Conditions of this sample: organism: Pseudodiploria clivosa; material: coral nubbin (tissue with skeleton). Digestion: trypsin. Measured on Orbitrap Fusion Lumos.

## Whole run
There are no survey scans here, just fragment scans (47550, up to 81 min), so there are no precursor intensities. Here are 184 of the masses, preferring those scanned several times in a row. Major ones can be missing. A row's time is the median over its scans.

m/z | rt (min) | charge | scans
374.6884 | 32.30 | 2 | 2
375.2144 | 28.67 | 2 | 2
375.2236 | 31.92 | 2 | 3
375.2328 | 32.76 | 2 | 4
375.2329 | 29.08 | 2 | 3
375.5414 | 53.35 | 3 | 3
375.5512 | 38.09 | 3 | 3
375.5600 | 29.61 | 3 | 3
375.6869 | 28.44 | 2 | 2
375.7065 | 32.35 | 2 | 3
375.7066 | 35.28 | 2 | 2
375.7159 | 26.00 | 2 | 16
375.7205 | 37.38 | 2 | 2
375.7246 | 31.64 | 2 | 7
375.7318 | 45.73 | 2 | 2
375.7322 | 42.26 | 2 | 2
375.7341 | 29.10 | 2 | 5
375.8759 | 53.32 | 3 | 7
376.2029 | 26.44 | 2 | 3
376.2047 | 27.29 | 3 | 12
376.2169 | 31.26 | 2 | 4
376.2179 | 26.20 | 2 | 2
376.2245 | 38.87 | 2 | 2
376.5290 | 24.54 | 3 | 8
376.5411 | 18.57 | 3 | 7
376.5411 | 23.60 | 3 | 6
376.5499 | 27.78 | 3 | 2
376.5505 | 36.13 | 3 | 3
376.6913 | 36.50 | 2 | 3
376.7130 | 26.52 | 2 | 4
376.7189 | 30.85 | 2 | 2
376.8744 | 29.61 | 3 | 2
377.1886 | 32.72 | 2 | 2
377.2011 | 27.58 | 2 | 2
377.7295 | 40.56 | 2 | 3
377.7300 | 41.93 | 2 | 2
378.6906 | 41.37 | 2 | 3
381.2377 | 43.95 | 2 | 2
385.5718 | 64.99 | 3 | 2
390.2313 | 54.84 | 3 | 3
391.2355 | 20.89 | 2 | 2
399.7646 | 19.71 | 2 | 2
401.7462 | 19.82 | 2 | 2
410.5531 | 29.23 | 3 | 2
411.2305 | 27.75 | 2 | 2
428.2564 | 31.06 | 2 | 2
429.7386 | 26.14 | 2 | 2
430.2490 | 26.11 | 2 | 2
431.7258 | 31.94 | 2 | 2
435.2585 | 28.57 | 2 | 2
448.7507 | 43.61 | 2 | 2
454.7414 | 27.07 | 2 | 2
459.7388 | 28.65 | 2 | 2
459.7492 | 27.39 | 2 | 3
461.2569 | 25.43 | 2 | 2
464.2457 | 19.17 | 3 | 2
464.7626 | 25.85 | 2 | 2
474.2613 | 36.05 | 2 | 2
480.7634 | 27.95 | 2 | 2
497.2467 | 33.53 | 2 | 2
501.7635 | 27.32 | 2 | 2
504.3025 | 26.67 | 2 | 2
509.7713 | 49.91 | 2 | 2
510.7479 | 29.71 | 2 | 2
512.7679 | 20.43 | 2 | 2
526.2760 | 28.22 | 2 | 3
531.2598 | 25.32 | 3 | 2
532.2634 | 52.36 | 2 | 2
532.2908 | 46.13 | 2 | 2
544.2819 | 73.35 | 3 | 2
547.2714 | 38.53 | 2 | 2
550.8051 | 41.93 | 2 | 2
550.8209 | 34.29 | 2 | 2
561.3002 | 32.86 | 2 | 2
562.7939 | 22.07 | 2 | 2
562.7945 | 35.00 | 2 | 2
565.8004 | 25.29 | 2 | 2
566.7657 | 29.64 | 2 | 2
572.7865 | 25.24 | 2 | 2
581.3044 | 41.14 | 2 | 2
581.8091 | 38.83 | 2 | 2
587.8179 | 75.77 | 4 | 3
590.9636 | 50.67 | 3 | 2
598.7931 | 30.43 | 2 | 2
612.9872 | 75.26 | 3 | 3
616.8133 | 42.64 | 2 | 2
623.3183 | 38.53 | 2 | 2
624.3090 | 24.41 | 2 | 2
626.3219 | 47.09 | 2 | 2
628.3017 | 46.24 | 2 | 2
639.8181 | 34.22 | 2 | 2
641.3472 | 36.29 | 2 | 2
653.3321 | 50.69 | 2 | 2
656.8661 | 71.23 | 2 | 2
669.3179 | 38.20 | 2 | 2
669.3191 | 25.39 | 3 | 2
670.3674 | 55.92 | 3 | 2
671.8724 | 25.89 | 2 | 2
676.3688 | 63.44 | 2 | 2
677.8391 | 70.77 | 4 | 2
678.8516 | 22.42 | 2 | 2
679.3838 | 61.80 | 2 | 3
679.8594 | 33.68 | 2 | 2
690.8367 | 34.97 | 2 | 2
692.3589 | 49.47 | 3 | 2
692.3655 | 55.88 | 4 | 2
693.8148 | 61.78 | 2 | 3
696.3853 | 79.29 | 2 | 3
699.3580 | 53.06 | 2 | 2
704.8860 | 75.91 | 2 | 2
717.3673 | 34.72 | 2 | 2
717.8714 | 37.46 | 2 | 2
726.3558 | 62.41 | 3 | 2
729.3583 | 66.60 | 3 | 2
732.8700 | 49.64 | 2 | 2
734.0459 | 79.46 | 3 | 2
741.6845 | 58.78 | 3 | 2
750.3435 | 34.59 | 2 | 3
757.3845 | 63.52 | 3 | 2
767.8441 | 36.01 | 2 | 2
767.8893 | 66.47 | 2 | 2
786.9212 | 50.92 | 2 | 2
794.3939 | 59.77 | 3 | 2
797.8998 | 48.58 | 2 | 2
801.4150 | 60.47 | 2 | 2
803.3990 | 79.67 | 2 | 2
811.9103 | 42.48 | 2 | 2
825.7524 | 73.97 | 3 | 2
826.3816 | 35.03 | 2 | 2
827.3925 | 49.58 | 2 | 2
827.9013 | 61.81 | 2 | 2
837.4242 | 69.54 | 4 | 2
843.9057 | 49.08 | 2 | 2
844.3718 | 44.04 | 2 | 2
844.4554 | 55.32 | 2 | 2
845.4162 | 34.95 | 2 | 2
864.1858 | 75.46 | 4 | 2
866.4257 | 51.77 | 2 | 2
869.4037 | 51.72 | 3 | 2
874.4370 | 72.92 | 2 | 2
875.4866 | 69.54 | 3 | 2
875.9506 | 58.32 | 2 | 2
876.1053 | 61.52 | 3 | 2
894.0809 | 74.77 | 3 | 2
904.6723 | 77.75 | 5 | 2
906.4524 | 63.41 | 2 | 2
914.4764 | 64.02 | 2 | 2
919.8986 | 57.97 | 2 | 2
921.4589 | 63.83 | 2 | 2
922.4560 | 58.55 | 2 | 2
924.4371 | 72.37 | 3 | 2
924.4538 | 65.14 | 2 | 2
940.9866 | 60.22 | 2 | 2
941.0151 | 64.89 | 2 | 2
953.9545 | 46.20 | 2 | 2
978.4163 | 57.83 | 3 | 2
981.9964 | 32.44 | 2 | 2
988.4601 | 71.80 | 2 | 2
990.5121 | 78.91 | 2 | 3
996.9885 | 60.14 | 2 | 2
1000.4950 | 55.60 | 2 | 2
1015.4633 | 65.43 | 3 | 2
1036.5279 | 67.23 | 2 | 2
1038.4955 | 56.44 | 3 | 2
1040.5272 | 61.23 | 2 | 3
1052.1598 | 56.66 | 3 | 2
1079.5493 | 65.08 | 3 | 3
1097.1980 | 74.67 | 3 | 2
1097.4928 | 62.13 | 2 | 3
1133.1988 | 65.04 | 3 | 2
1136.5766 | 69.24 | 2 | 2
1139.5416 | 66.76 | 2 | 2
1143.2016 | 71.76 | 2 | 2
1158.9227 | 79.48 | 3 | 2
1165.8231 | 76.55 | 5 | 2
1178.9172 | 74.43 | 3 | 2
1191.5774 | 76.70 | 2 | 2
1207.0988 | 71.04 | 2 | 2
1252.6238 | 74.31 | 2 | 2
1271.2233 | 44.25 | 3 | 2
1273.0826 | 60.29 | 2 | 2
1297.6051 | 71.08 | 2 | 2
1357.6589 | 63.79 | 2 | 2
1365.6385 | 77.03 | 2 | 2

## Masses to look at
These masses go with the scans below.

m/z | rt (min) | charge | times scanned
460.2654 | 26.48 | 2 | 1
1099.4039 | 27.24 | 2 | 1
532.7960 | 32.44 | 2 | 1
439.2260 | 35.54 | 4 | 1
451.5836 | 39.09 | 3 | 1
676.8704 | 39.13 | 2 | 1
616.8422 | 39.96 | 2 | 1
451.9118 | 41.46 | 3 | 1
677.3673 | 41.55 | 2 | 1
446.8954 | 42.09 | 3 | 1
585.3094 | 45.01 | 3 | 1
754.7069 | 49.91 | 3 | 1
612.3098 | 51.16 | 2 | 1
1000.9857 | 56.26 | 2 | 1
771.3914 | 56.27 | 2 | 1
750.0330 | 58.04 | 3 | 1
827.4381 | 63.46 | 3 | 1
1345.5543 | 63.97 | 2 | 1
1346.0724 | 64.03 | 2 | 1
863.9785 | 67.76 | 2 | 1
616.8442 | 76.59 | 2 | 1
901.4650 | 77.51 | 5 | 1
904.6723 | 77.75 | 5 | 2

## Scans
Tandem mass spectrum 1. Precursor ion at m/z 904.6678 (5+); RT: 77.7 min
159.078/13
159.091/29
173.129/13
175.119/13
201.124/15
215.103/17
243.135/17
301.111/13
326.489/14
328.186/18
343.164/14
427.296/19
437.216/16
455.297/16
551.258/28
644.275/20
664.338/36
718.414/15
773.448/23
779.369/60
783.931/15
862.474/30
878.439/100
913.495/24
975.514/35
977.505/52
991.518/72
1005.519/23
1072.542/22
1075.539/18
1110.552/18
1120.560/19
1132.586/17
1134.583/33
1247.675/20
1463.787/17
Call: no reliable match

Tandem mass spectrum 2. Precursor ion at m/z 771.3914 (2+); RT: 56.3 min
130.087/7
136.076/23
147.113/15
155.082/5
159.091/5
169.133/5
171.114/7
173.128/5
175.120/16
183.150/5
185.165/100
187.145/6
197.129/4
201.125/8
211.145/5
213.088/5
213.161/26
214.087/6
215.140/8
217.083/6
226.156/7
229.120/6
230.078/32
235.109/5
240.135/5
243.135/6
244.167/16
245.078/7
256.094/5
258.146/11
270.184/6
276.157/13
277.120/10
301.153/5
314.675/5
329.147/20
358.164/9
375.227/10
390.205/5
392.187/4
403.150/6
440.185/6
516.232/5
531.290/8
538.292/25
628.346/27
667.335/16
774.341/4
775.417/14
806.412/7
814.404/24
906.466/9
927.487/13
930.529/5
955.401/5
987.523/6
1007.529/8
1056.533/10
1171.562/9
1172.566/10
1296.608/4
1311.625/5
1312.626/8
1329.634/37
Call: VLGTDELFEYVEK (confident, 99%)
Peak identities: y1-NH3+ at 130.087; imm Y at 136.076; y1+ at 147.113; internal-LG at 171.114; a2+ at 185.165; internal-VE-CO at 201.125; b2+ at 213.161; internal-EL-CO at 215.140; internal-TD at 217.083; internal-VE at 229.120; internal-EL at 243.135; internal-DE at 245.078; y2-H2O+ at 258.146; b3+ at 270.184; y2+ at 276.157; internal-FE at 277.120; internal-DEL at 358.164; y3+ at 375.227; internal-ELF at 390.205; internal-EYV at 392.187; internal-GTDE at 403.150; internal-FEY at 440.185; y4+ at 538.292; y5+ at 667.335; y6+ at 814.404; y7+ at 927.487; y8+ at 1056.533; y9+ at 1171.562; y9+ isotope at 1172.566; y11-H2O+ at 1311.625; y11-H2O+ isotope at 1312.626; y11+ at 1329.634

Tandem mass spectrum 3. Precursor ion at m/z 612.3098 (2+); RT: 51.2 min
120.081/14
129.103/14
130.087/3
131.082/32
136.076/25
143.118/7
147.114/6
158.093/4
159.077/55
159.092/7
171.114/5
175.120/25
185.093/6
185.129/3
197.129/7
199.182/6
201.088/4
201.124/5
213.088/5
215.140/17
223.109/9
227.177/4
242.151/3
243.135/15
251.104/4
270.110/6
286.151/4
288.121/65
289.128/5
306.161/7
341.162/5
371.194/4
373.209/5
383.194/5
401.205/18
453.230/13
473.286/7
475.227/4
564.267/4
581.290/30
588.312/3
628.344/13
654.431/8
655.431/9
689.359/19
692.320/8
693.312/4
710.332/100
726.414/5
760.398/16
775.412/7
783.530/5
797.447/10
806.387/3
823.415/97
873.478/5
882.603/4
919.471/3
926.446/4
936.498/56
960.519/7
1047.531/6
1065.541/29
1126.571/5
Call: SAELIEQFMR (confident, 99%)
Peak identities: imm F at 120.081; a2+ at 131.082; y1-NH3+ at 158.093; b2+ at 159.077; y1+ at 175.120; internal-LI-CO at 199.182; internal-AE at 201.088; internal-EL-CO at 215.140; internal-LI at 227.177; internal-EL at 243.135; b3-H2O+ at 270.110; b3+ at 288.121; y2+ at 306.161; internal-IEQ at 371.194; a4+ at 373.209; b4-H2O+ at 383.194; b4+ at 401.205; y3+ at 453.230; y4-NH3+ at 564.267; y4+ at 581.290; y5-H2O+ at 692.320; y5-NH3+ at 693.312; y5+ at 710.332; y6-NH3+ at 806.387; y6+ at 823.415; y7-NH3+ at 919.471; y7+ at 936.498; y8-H2O+ at 1047.531; y8+ at 1065.541
Apparently also in the isolation window: KADVIQAAYLASEVAQR (3+), giving y4+ at 473.286; y6+ at 689.359; b7+ at 726.414; y7+ at 760.398; y8+ at 873.478; b9+ at 960.519

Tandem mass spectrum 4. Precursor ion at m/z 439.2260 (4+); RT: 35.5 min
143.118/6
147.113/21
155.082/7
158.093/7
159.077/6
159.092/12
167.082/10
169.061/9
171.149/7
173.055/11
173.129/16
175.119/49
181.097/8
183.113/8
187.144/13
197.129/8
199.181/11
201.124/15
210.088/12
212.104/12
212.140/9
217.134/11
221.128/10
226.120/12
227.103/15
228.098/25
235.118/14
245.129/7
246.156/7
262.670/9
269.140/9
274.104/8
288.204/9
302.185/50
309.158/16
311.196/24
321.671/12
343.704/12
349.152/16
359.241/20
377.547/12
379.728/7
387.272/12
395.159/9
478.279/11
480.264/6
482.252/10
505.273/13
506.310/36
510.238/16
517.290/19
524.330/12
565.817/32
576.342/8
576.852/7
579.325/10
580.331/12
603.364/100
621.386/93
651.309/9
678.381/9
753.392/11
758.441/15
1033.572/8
Call: EGEPPNPGAFHPHVLR (confident, 99%)
Peak identities: y1-NH3+ at 158.093; a2+ at 159.077; b2-H2O+ at 169.061; y1+ at 175.119; internal-PGA at 226.120; y4++ at 262.670; y2+ at 288.204; internal-PPN at 309.158; y5++ at 311.196; y10+++ at 377.547; y6++ at 379.728; y3+ at 387.272; b4-H2O+ at 395.159; y13+++ at 480.264; y9++ at 517.290; y4+ at 524.330; y10++ at 565.817; y5+ at 621.386; y6+ at 758.441; y9+ at 1033.572

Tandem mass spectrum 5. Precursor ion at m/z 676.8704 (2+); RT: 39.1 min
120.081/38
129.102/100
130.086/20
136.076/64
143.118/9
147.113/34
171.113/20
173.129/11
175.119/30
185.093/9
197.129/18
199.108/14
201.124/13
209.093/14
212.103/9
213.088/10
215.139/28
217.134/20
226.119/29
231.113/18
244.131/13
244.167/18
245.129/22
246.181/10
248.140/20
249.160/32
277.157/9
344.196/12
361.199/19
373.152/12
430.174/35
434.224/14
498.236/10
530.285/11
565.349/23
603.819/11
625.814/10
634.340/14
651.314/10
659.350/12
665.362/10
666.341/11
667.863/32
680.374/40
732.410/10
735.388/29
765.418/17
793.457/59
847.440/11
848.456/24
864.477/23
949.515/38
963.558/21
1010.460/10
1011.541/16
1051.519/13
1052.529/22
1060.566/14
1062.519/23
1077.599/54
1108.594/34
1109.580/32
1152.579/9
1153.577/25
Call: QFNGLIDVYRK (confident, 99%)
Peak identities: imm F at 120.081; y1-H2O+ at 129.102; y1-NH3+ at 130.086; imm Y at 136.076; y1+ at 147.113; a2+ at 248.140; b3-NH3+ at 373.152; b4-NH3+ at 430.174; y4+ at 565.349; b10++ at 603.819; precursor-H2O++ at 667.863; y5+ at 680.374; y6+ at 793.457; y8+ at 963.558; y9+ at 1077.599

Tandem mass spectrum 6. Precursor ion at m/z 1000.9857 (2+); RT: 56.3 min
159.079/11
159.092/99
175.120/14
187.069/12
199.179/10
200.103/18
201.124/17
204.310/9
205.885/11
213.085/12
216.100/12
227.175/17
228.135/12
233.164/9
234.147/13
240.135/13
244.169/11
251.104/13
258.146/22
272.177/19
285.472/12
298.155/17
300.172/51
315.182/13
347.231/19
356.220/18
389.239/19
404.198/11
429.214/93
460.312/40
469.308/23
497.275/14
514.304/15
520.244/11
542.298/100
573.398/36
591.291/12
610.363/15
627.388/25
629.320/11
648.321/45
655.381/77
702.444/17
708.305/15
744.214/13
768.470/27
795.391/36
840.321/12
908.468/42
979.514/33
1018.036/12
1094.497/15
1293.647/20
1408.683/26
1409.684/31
Call: YDWKDSNLALFGSDVE[Methyl]K (tentative, 50%); or YDWKDSNLALFGSD[Methyl]VEK (doubtful, 25%)
The site of the modification is ambiguous.
Peak identities, taking the likeliest candidate: imm W at 159.092; a2+ at 251.104; y3+ at 389.239; y5+ at 591.291; y6+ at 648.321; b5+ at 708.305; y7+ at 795.391; y8+ at 908.468; y9+ at 979.514; y12+ at 1293.647; y13+ at 1408.683; y13+ isotope at 1409.684

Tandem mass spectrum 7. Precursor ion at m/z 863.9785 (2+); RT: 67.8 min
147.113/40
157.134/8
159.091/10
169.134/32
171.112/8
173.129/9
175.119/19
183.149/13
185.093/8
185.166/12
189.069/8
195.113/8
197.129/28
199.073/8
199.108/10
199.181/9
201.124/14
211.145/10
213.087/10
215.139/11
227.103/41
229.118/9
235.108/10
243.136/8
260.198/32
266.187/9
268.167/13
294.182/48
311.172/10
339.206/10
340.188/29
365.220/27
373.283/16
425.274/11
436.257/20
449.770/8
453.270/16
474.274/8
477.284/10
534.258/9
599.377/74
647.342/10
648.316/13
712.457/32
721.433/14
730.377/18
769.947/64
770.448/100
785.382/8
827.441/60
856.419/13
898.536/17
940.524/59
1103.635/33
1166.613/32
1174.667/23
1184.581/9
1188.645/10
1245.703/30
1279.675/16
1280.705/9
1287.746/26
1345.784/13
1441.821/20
Call: GMPPVAAYLN[Deamidated]IPEIIK (fairly confident, 95%)
Peak identities: y1+ at 147.113; b2+ at 189.069; y2+ at 260.198; internal-PVA at 268.167; internal-PPV at 294.182; internal-PVAA at 339.206; internal-IPE at 340.188; internal-PPVA at 365.220; y3+ at 373.283; internal-PPVAA at 436.257; internal-IPEI at 453.270; y5+ at 599.377; y6+ at 712.457; y13++ at 721.433; y14++ at 769.947; y14++ isotope at 770.448; y9+ at 1103.635; y10+ at 1174.667; y11+ at 1245.703; y13+ at 1441.821

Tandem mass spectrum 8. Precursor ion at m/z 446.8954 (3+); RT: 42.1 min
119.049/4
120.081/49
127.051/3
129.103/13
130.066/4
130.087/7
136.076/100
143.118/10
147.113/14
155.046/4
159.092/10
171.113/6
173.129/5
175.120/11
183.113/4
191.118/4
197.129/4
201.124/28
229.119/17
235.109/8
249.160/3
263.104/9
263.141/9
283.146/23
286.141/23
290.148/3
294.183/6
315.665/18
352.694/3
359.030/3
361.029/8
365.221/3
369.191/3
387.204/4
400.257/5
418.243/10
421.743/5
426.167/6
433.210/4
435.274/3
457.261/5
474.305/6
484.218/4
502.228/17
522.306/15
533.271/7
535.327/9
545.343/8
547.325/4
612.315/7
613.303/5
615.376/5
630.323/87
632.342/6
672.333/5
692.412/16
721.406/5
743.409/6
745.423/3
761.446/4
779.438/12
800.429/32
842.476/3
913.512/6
Call: YFDLGLPN[Deamidated]RDK (confident, 99%)
Peak identities: imm F at 120.081; y1-H2O+ at 129.103; y1-NH3+ at 130.087; imm Y at 136.076; internal-LG-CO at 143.118; y1+ at 147.113; internal-LG at 171.113; internal-DL-CO at 201.124; internal-DL at 229.119; internal-FD-CO at 235.109; internal-FD at 263.104; a2+ at 283.146; internal-DLG at 286.141; y5++ at 315.665; internal-PN[Deamidated]R at 369.191; y3+ at 418.243; b3+ at 426.167; internal-FDLG at 433.210; y8++ at 457.261; internal-PN[Deamidated]RD at 484.218; y4+ at 533.271; y5-H2O+ at 612.315; y5-NH3+ at 613.303; y5+ at 630.323; y6+ at 743.409; y7+ at 800.429; y8+ at 913.512

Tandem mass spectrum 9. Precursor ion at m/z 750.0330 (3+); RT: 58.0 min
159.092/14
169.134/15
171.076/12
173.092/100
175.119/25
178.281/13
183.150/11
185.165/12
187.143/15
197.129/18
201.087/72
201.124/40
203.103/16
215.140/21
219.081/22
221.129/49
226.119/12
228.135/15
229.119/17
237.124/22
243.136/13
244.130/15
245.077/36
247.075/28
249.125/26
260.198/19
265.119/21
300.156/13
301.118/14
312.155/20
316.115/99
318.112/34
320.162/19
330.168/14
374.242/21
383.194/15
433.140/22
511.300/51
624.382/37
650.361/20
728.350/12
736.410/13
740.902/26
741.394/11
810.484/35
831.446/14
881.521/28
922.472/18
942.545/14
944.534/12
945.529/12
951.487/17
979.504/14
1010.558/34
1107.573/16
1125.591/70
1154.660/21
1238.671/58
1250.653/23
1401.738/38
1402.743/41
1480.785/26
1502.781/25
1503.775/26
Call: AEDMAN[Deamidated]LTYLN[Deamidated]EASVLHNLK (fairly confident, 85%); or AEDMANLTYLN[Deamidated]EASVLHNLK isolated at M+1 (doubtful, 5%)
Deamidation and a 13C precursor both add about 1 Da.
Peak identities, taking the likeliest candidate: a2+ at 173.092; internal-LT-CO at 187.143; internal-LT-H2O at 197.129; b2+ at 201.087; internal-N[Deamidated]L-CO at 201.124; internal-LT at 215.140; internal-DM-CO at 219.081; internal-NL at 228.135; internal-N[Deamidated]L at 229.119; internal-TY-CO at 237.124; internal-ED at 245.077; internal-DM at 247.075; y2+ at 260.198; internal-TY at 265.119; internal-AN[Deamidated]L at 300.156; internal-N[Deamidated]LT-H2O at 312.155; b3+ at 316.115; internal-DMA at 318.112; internal-N[Deamidated]LT at 330.168; y3+ at 374.242; internal-DMAN[Deamidated] at 433.140; y4+ at 511.300; y5+ at 624.382; y7+ at 810.484; y8+ at 881.521; y9+ at 1010.558; y10-H2O+ at 1107.573; y10+ at 1125.591; y11+ at 1238.671; y12+ at 1401.738; y12+ isotope at 1402.743; y13+ at 1502.781; y13+ isotope at 1503.775

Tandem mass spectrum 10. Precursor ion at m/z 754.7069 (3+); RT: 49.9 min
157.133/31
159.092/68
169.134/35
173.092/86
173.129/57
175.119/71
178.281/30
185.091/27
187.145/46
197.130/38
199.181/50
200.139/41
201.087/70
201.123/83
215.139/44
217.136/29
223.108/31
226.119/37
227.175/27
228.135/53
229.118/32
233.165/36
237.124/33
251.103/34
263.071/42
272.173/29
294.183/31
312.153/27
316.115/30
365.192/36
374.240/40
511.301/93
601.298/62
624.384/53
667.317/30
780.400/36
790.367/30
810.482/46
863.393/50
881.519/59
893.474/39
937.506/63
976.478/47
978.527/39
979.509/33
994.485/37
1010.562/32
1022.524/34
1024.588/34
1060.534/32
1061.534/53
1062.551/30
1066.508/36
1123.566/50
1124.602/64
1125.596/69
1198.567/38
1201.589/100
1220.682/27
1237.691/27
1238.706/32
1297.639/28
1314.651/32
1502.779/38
Against scan 9, this peptide measures about 14.02 Da heavier. Recurring here: scan 9's b2+, b3+, y3+, y4+, y5+, y7+, y8+ and y9+.
Call: AEDM[Oxidation]ANLTYLNEASVLHNLK (confident, 99%)
Peak identities: a2+ at 173.092; b2+ at 201.087; b3+ at 316.115; internal-LHN at 365.192; y3+ at 374.240; y4+ at 511.301; y5+ at 624.384; y7+ at 810.482; y8+ at 881.519; y9+ at 1010.562; y18-H2O++ at 1022.524; y10+ at 1124.602; y10+ isotope at 1125.596; y11+ at 1237.691

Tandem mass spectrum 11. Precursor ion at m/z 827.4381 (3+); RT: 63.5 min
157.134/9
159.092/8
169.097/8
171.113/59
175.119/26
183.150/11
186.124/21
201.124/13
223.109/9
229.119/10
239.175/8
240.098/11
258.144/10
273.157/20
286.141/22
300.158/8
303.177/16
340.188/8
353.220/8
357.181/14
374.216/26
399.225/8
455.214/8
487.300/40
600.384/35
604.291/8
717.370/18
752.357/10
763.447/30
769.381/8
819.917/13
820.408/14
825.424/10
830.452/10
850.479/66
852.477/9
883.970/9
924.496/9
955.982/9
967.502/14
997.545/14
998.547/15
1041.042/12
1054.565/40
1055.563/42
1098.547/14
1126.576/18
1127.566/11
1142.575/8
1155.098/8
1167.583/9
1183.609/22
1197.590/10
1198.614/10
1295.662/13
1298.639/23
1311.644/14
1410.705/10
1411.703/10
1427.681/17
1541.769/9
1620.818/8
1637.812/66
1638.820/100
Call: KVTPSM[Oxidation]GIHVQDPRSIELANDR isolated at M+1 (doubtful, 30%); or AVLDSVEEGLMLEPHKLEASRR isolated at M+1 (doubtful, 30%)
Another sequence also explains some of the peaks.
Peak identities, taking the likeliest candidate: y1+ at 175.119; y5-NH3++ at 286.141; b7+ at 717.370; b15++ at 825.424; b8+ at 830.452; b9+ at 967.502; y9-H2O+ at 1055.563; y20++ at 1126.576; y21-NH3++ at 1167.583

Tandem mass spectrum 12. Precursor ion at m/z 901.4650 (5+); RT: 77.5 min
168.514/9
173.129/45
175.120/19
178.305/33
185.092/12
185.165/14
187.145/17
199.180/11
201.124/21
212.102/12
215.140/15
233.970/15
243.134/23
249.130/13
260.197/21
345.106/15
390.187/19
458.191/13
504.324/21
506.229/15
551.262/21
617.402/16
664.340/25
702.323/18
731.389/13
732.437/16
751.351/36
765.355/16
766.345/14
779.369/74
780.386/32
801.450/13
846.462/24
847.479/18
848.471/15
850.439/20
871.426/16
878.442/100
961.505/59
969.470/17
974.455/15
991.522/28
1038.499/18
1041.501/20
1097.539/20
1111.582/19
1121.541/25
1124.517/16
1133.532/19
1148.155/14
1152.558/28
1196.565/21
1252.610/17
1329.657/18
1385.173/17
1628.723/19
Call: unknown

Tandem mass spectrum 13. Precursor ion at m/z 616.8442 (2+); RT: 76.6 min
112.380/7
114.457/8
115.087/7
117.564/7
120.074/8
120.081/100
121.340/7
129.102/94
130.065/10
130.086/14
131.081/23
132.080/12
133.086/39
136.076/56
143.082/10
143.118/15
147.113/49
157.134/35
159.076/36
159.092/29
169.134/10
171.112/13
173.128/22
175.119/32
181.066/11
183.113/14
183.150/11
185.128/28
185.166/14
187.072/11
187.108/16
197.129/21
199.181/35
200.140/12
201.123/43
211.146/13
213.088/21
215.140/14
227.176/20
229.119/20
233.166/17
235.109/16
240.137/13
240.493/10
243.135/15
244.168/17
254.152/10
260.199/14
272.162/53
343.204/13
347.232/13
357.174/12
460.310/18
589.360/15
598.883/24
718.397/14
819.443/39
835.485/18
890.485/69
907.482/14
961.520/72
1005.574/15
Call: not identified

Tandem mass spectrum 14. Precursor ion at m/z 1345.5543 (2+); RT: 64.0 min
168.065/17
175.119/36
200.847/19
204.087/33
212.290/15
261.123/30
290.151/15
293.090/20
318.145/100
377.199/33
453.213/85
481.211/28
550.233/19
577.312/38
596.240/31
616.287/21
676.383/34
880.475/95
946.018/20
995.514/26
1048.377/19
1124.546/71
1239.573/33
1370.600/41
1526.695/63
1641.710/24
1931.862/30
Call: YPGYYDSSDDGVMDEDGFVSIMAR isolated at M+1 (confident, 99%)
Peak identities: y1+ at 175.119; b2+ at 261.123; a3+ at 290.151; b3+ at 318.145; y3+ at 377.199; a4+ at 453.213; b4+ at 481.211; y5+ at 577.312; internal-PGYYD at 596.240; y6+ at 676.383; y8+ at 880.475; y9+ at 995.514; b9+ at 1048.377; y10+ at 1124.546; y11+ at 1239.573; y12+ at 1370.600; y14+ at 1526.695; y15+ at 1641.710

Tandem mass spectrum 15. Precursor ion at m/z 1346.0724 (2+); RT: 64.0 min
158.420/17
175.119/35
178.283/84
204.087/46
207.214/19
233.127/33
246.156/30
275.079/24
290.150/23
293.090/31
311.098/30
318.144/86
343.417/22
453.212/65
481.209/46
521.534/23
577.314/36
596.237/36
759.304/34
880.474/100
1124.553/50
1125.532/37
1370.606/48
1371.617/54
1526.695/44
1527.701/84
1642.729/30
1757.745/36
Call: YPGYYDSSDDGVMDEDGFVSIMAR isolated at M+2 (fairly confident, 90%)
Peak identities: y1+ at 175.119; a2+ at 233.127; y2+ at 246.156; a3+ at 290.150; b3+ at 318.144; a4+ at 453.212; b4+ at 481.209; y5+ at 577.314; internal-PGYYD at 596.237; b6+ at 759.304; y8+ at 880.474; y10+ at 1124.553; y12+ at 1370.606; y12+ isotope at 1371.617; y14+ at 1526.695; y14+ isotope at 1527.701

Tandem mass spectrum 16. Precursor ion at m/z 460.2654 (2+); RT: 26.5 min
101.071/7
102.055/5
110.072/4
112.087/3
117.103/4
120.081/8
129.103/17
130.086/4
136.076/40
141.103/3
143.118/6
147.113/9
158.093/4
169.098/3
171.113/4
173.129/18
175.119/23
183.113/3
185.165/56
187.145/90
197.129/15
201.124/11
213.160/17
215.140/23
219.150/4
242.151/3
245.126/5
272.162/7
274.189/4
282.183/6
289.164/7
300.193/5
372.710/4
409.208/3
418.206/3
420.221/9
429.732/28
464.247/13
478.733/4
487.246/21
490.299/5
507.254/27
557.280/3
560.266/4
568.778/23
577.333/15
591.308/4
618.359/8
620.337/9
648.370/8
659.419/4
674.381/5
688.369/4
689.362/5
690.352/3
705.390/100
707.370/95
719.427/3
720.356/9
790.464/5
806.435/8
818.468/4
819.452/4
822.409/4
Call: TLGALSTTR (confident, 99%)
Peak identities: imm R-NH3 at 112.087; y1-NH3+ at 158.093; y1+ at 175.119; a2+ at 187.145; b2-H2O+ at 197.129; b2+ at 215.140; internal-LGA at 242.151; b3+ at 272.162; y4+ at 464.247; y5+ at 577.333; y6+ at 648.370; y7-NH3+ at 688.369; y7+ at 705.390; y8+ at 818.468

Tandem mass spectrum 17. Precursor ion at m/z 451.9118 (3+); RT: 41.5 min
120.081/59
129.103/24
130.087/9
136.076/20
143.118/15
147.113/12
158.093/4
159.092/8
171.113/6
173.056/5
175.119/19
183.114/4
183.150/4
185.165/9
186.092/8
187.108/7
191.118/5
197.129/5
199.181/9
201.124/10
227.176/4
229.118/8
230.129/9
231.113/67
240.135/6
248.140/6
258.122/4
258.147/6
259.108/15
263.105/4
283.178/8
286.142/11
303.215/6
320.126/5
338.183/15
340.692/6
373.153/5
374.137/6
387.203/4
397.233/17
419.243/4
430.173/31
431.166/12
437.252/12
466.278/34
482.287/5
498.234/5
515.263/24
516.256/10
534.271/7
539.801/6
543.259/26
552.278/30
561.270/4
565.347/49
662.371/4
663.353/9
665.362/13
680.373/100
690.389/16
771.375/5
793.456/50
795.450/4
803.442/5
Relative to scan 5, the neutral mass is about 0.99 Da heavier. Recurring here: that scan's y1+, y4+, y5+ and y6+.
Call: QFN[Deamidated]GLIDVYRK (confident, 99%)
Peak identities: imm F at 120.081; y1-H2O+ at 129.103; y1-NH3+ at 130.087; imm Y at 136.076; internal-GL-CO at 143.118; y1+ at 147.113; internal-GL at 171.113; internal-N[Deamidated]G at 173.056; internal-LI-CO at 199.181; internal-ID-CO at 201.124; internal-LI at 227.176; internal-ID at 229.118; a2+ at 248.140; b2-H2O+ at 258.122; b2-NH3+ at 259.108; internal-FN[Deamidated] at 263.105; y4++ at 283.178; internal-N[Deamidated]GL at 286.142; y2+ at 303.215; internal-FN[Deamidated]G at 320.126; y5++ at 340.692; b3-H2O+ at 373.153; b3-NH3+ at 374.137; y6++ at 397.233; internal-VYR at 419.243; b4-H2O+ at 430.173; y3+ at 466.278; y8++ at 482.287; internal-DVYR at 534.271; y9++ at 539.801; b5-H2O+ at 543.259; b5+ at 561.270; y4+ at 565.347; y5-H2O+ at 662.371; y5-NH3+ at 663.353; y5+ at 680.373; b7-H2O+ at 771.375; y6+ at 793.456

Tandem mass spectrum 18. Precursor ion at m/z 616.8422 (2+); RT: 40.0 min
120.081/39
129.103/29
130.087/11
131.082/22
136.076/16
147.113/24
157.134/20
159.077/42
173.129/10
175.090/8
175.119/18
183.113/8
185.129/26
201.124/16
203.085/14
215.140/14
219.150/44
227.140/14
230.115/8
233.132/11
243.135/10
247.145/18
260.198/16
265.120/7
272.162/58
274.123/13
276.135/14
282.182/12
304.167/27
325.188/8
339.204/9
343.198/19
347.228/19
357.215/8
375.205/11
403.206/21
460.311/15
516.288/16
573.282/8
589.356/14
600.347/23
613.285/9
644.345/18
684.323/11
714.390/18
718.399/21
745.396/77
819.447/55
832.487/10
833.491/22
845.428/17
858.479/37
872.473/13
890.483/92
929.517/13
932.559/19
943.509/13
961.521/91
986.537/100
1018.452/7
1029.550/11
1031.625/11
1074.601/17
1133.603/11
Call: not identified

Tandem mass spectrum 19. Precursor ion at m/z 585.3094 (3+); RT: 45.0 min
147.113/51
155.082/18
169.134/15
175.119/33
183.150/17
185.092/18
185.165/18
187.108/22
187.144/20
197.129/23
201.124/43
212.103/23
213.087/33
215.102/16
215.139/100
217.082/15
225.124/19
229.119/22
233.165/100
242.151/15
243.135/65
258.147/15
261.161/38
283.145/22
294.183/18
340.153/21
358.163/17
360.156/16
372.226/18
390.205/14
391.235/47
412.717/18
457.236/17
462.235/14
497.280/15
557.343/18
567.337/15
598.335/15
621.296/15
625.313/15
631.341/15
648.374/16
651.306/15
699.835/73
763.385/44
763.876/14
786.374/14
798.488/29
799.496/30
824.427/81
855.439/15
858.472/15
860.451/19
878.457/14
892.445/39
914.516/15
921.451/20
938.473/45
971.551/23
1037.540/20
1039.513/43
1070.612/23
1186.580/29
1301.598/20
Call: FLEIDVVNPETHGVGK (confident, 99%)
Peak identities: y1+ at 147.113; y2-NH3+ at 187.108; a2+ at 233.165; b2+ at 261.161; internal-EID-H2O at 340.153; internal-EID at 358.163; b3+ at 390.205; y8++ at 412.717; y5+ at 497.280; y6+ at 598.335; y8+ at 824.427; y9-NH3+ at 921.451; y9+ at 938.473; y10+ at 1037.540

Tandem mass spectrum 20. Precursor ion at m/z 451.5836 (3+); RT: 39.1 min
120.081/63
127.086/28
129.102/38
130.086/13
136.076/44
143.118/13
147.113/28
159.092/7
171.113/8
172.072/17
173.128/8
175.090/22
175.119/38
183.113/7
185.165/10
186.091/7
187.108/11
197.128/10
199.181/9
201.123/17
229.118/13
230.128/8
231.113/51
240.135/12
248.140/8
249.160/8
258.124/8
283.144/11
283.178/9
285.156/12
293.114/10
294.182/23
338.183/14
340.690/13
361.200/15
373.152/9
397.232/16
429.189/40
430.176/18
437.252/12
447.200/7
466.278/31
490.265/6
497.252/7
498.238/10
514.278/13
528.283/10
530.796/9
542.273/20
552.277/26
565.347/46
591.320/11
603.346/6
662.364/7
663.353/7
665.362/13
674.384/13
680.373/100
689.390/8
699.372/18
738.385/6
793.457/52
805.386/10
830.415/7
Same neutral mass as scan 5, in a different charge state and at about the same time. Recurring here: that scan's y1+, y4+, y5+ and y6+.
Call: QFNGLIDVYRK (confident, 99%)
Peak identities: imm F at 120.081; y1-H2O+ at 129.102; y1-NH3+ at 130.086; imm Y at 136.076; internal-GL-CO at 143.118; y1+ at 147.113; internal-GL at 171.113; internal-NG at 172.072; internal-ID-CO at 201.123; internal-ID at 229.118; a2+ at 248.140; b2-H2O+ at 258.124; y4++ at 283.178; internal-NGL at 285.156; y5++ at 340.690; b3-NH3+ at 373.152; y6++ at 397.232; b4-H2O+ at 429.189; b4-NH3+ at 430.176; b4+ at 447.200; y3+ at 466.278; y9-NH3++ at 530.796; b5-H2O+ at 542.273; y4+ at 565.347; y5-H2O+ at 662.364; y5-NH3+ at 663.353; y5+ at 680.373; y6+ at 793.457

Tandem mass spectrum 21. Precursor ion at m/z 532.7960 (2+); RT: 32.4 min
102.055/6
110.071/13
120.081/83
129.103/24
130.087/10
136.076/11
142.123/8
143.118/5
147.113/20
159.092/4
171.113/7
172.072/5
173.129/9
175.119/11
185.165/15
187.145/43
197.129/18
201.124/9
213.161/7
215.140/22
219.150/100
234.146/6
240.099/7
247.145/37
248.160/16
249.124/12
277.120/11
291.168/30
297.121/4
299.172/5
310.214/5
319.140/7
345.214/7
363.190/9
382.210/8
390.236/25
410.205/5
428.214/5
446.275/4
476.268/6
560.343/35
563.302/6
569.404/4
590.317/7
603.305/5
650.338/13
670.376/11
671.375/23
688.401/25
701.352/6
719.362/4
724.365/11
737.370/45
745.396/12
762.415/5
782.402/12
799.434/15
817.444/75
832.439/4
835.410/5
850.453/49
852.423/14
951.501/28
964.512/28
Call: VFEQGLVGSK isolated at M+1 (confident, 99%)
Peak identities: imm E at 102.055; imm F at 120.081; y1-H2O+ at 129.103; y1-NH3+ at 130.087; internal-GL-CO at 143.118; y1+ at 147.113; internal-GL at 171.113; internal-LV-CO at 185.165; internal-LV at 213.161; a2+ at 219.150; y2+ at 234.146; b2+ at 247.145; internal-FE-CO at 249.124; internal-FE at 277.120; y3+ at 291.168; internal-QGL at 299.172; y4+ at 390.236; internal-EQGL at 428.214; y6+ at 560.343; y7-NH3+ at 671.375; y7+ at 688.401; y8-H2O+ at 799.434; y8+ at 817.444; y9+ at 964.512

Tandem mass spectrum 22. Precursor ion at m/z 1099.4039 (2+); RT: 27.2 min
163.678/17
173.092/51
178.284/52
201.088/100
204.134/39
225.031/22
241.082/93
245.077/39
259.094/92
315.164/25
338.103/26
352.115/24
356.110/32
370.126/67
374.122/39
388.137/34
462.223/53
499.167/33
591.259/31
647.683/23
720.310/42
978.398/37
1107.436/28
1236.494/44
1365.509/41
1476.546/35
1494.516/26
Call: AEEEDEEEEEEEEEEEGK isolated at M+1 (confident, 99%)
Peak identities: a2+ at 173.092; b2+ at 201.088; y2+ at 204.134; internal-EE-H2O at 241.082; internal-ED at 245.077; internal-EE at 259.094; y3-H2O+ at 315.164; internal-EED-H2O at 356.110; internal-EEE-H2O at 370.126; internal-EED at 374.122; internal-EEE at 388.137; y4+ at 462.223; y5+ at 591.259; y6+ at 720.310; y8+ at 978.398; y9+ at 1107.436; y10+ at 1236.494; y11+ at 1365.509; y12-H2O+ at 1476.546

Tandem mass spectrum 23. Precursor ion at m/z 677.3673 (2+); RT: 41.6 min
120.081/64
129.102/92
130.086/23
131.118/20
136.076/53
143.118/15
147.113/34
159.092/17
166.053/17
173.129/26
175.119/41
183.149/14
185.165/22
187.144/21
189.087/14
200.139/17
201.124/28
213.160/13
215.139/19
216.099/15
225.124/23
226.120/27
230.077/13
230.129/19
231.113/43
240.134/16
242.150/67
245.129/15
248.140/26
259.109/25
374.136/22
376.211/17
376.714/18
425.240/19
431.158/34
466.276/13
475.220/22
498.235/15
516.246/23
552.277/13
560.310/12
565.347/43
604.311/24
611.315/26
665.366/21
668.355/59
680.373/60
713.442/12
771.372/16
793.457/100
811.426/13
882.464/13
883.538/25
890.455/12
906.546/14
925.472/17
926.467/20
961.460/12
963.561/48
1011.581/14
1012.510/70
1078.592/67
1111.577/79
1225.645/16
The same neutral mass as scan 17, at another charge and at about the same time. Shared peaks include scan 17's y1+, y3+, y4+, y5+ and y6+.
Call: QFN[Deamidated]GLIDVYRK (confident, 99%)
Peak identities: imm F at 120.081; y1-H2O+ at 129.102; y1-NH3+ at 130.086; imm Y at 136.076; y1+ at 147.113; a2+ at 248.140; b2-NH3+ at 259.109; b3-NH3+ at 374.136; b4-NH3+ at 431.158; y3+ at 466.276; y4+ at 565.347; b10++ at 604.311; precursor-H2O++ at 668.355; y5+ at 680.373; b7-H2O+ at 771.372; y6+ at 793.457; y7+ at 906.546; y8+ at 963.561; y9+ at 1078.592; y10+ at 1225.645

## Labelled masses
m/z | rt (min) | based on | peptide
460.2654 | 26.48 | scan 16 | TLGALSTTR
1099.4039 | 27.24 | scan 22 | AEEEDEEEEEEEEEEEGK isolated at M+1
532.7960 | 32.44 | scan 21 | VFEQGLVGSK isolated at M+1
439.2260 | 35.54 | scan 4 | EGEPPNPGAFHPHVLR
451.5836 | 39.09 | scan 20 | QFNGLIDVYRK
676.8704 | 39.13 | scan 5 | QFNGLIDVYRK
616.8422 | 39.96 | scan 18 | no label
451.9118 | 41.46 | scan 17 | QFN[Deamidated]GLIDVYRK
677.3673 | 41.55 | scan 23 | QFN[Deamidated]GLIDVYRK
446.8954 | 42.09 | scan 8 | YFDLGLPN[Deamidated]RDK
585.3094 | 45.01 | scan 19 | FLEIDVVNPETHGVGK
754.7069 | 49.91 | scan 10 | AEDM[Oxidation]ANLTYLNEASVLHNLK
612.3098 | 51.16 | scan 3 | SAELIEQFMR
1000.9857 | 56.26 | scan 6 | YDWKDSNLALFGSDVE[Methyl]K (uncertain)
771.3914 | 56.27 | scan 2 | VLGTDELFEYVEK
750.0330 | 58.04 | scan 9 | AEDMAN[Deamidated]LTYLN[Deamidated]EASVLHNLK
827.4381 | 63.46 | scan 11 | KVTPSM[Oxidation]GIHVQDPRSIELANDR isolated at M+1 (only a guess)
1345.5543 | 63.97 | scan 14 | YPGYYDSSDDGVMDEDGFVSIMAR isolated at M+1
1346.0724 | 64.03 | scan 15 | YPGYYDSSDDGVMDEDGFVSIMAR isolated at M+2
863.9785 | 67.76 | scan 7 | GMPPVAAYLN[Deamidated]IPEIIK
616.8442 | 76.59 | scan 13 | no label
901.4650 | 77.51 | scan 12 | no label
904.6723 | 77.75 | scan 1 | no label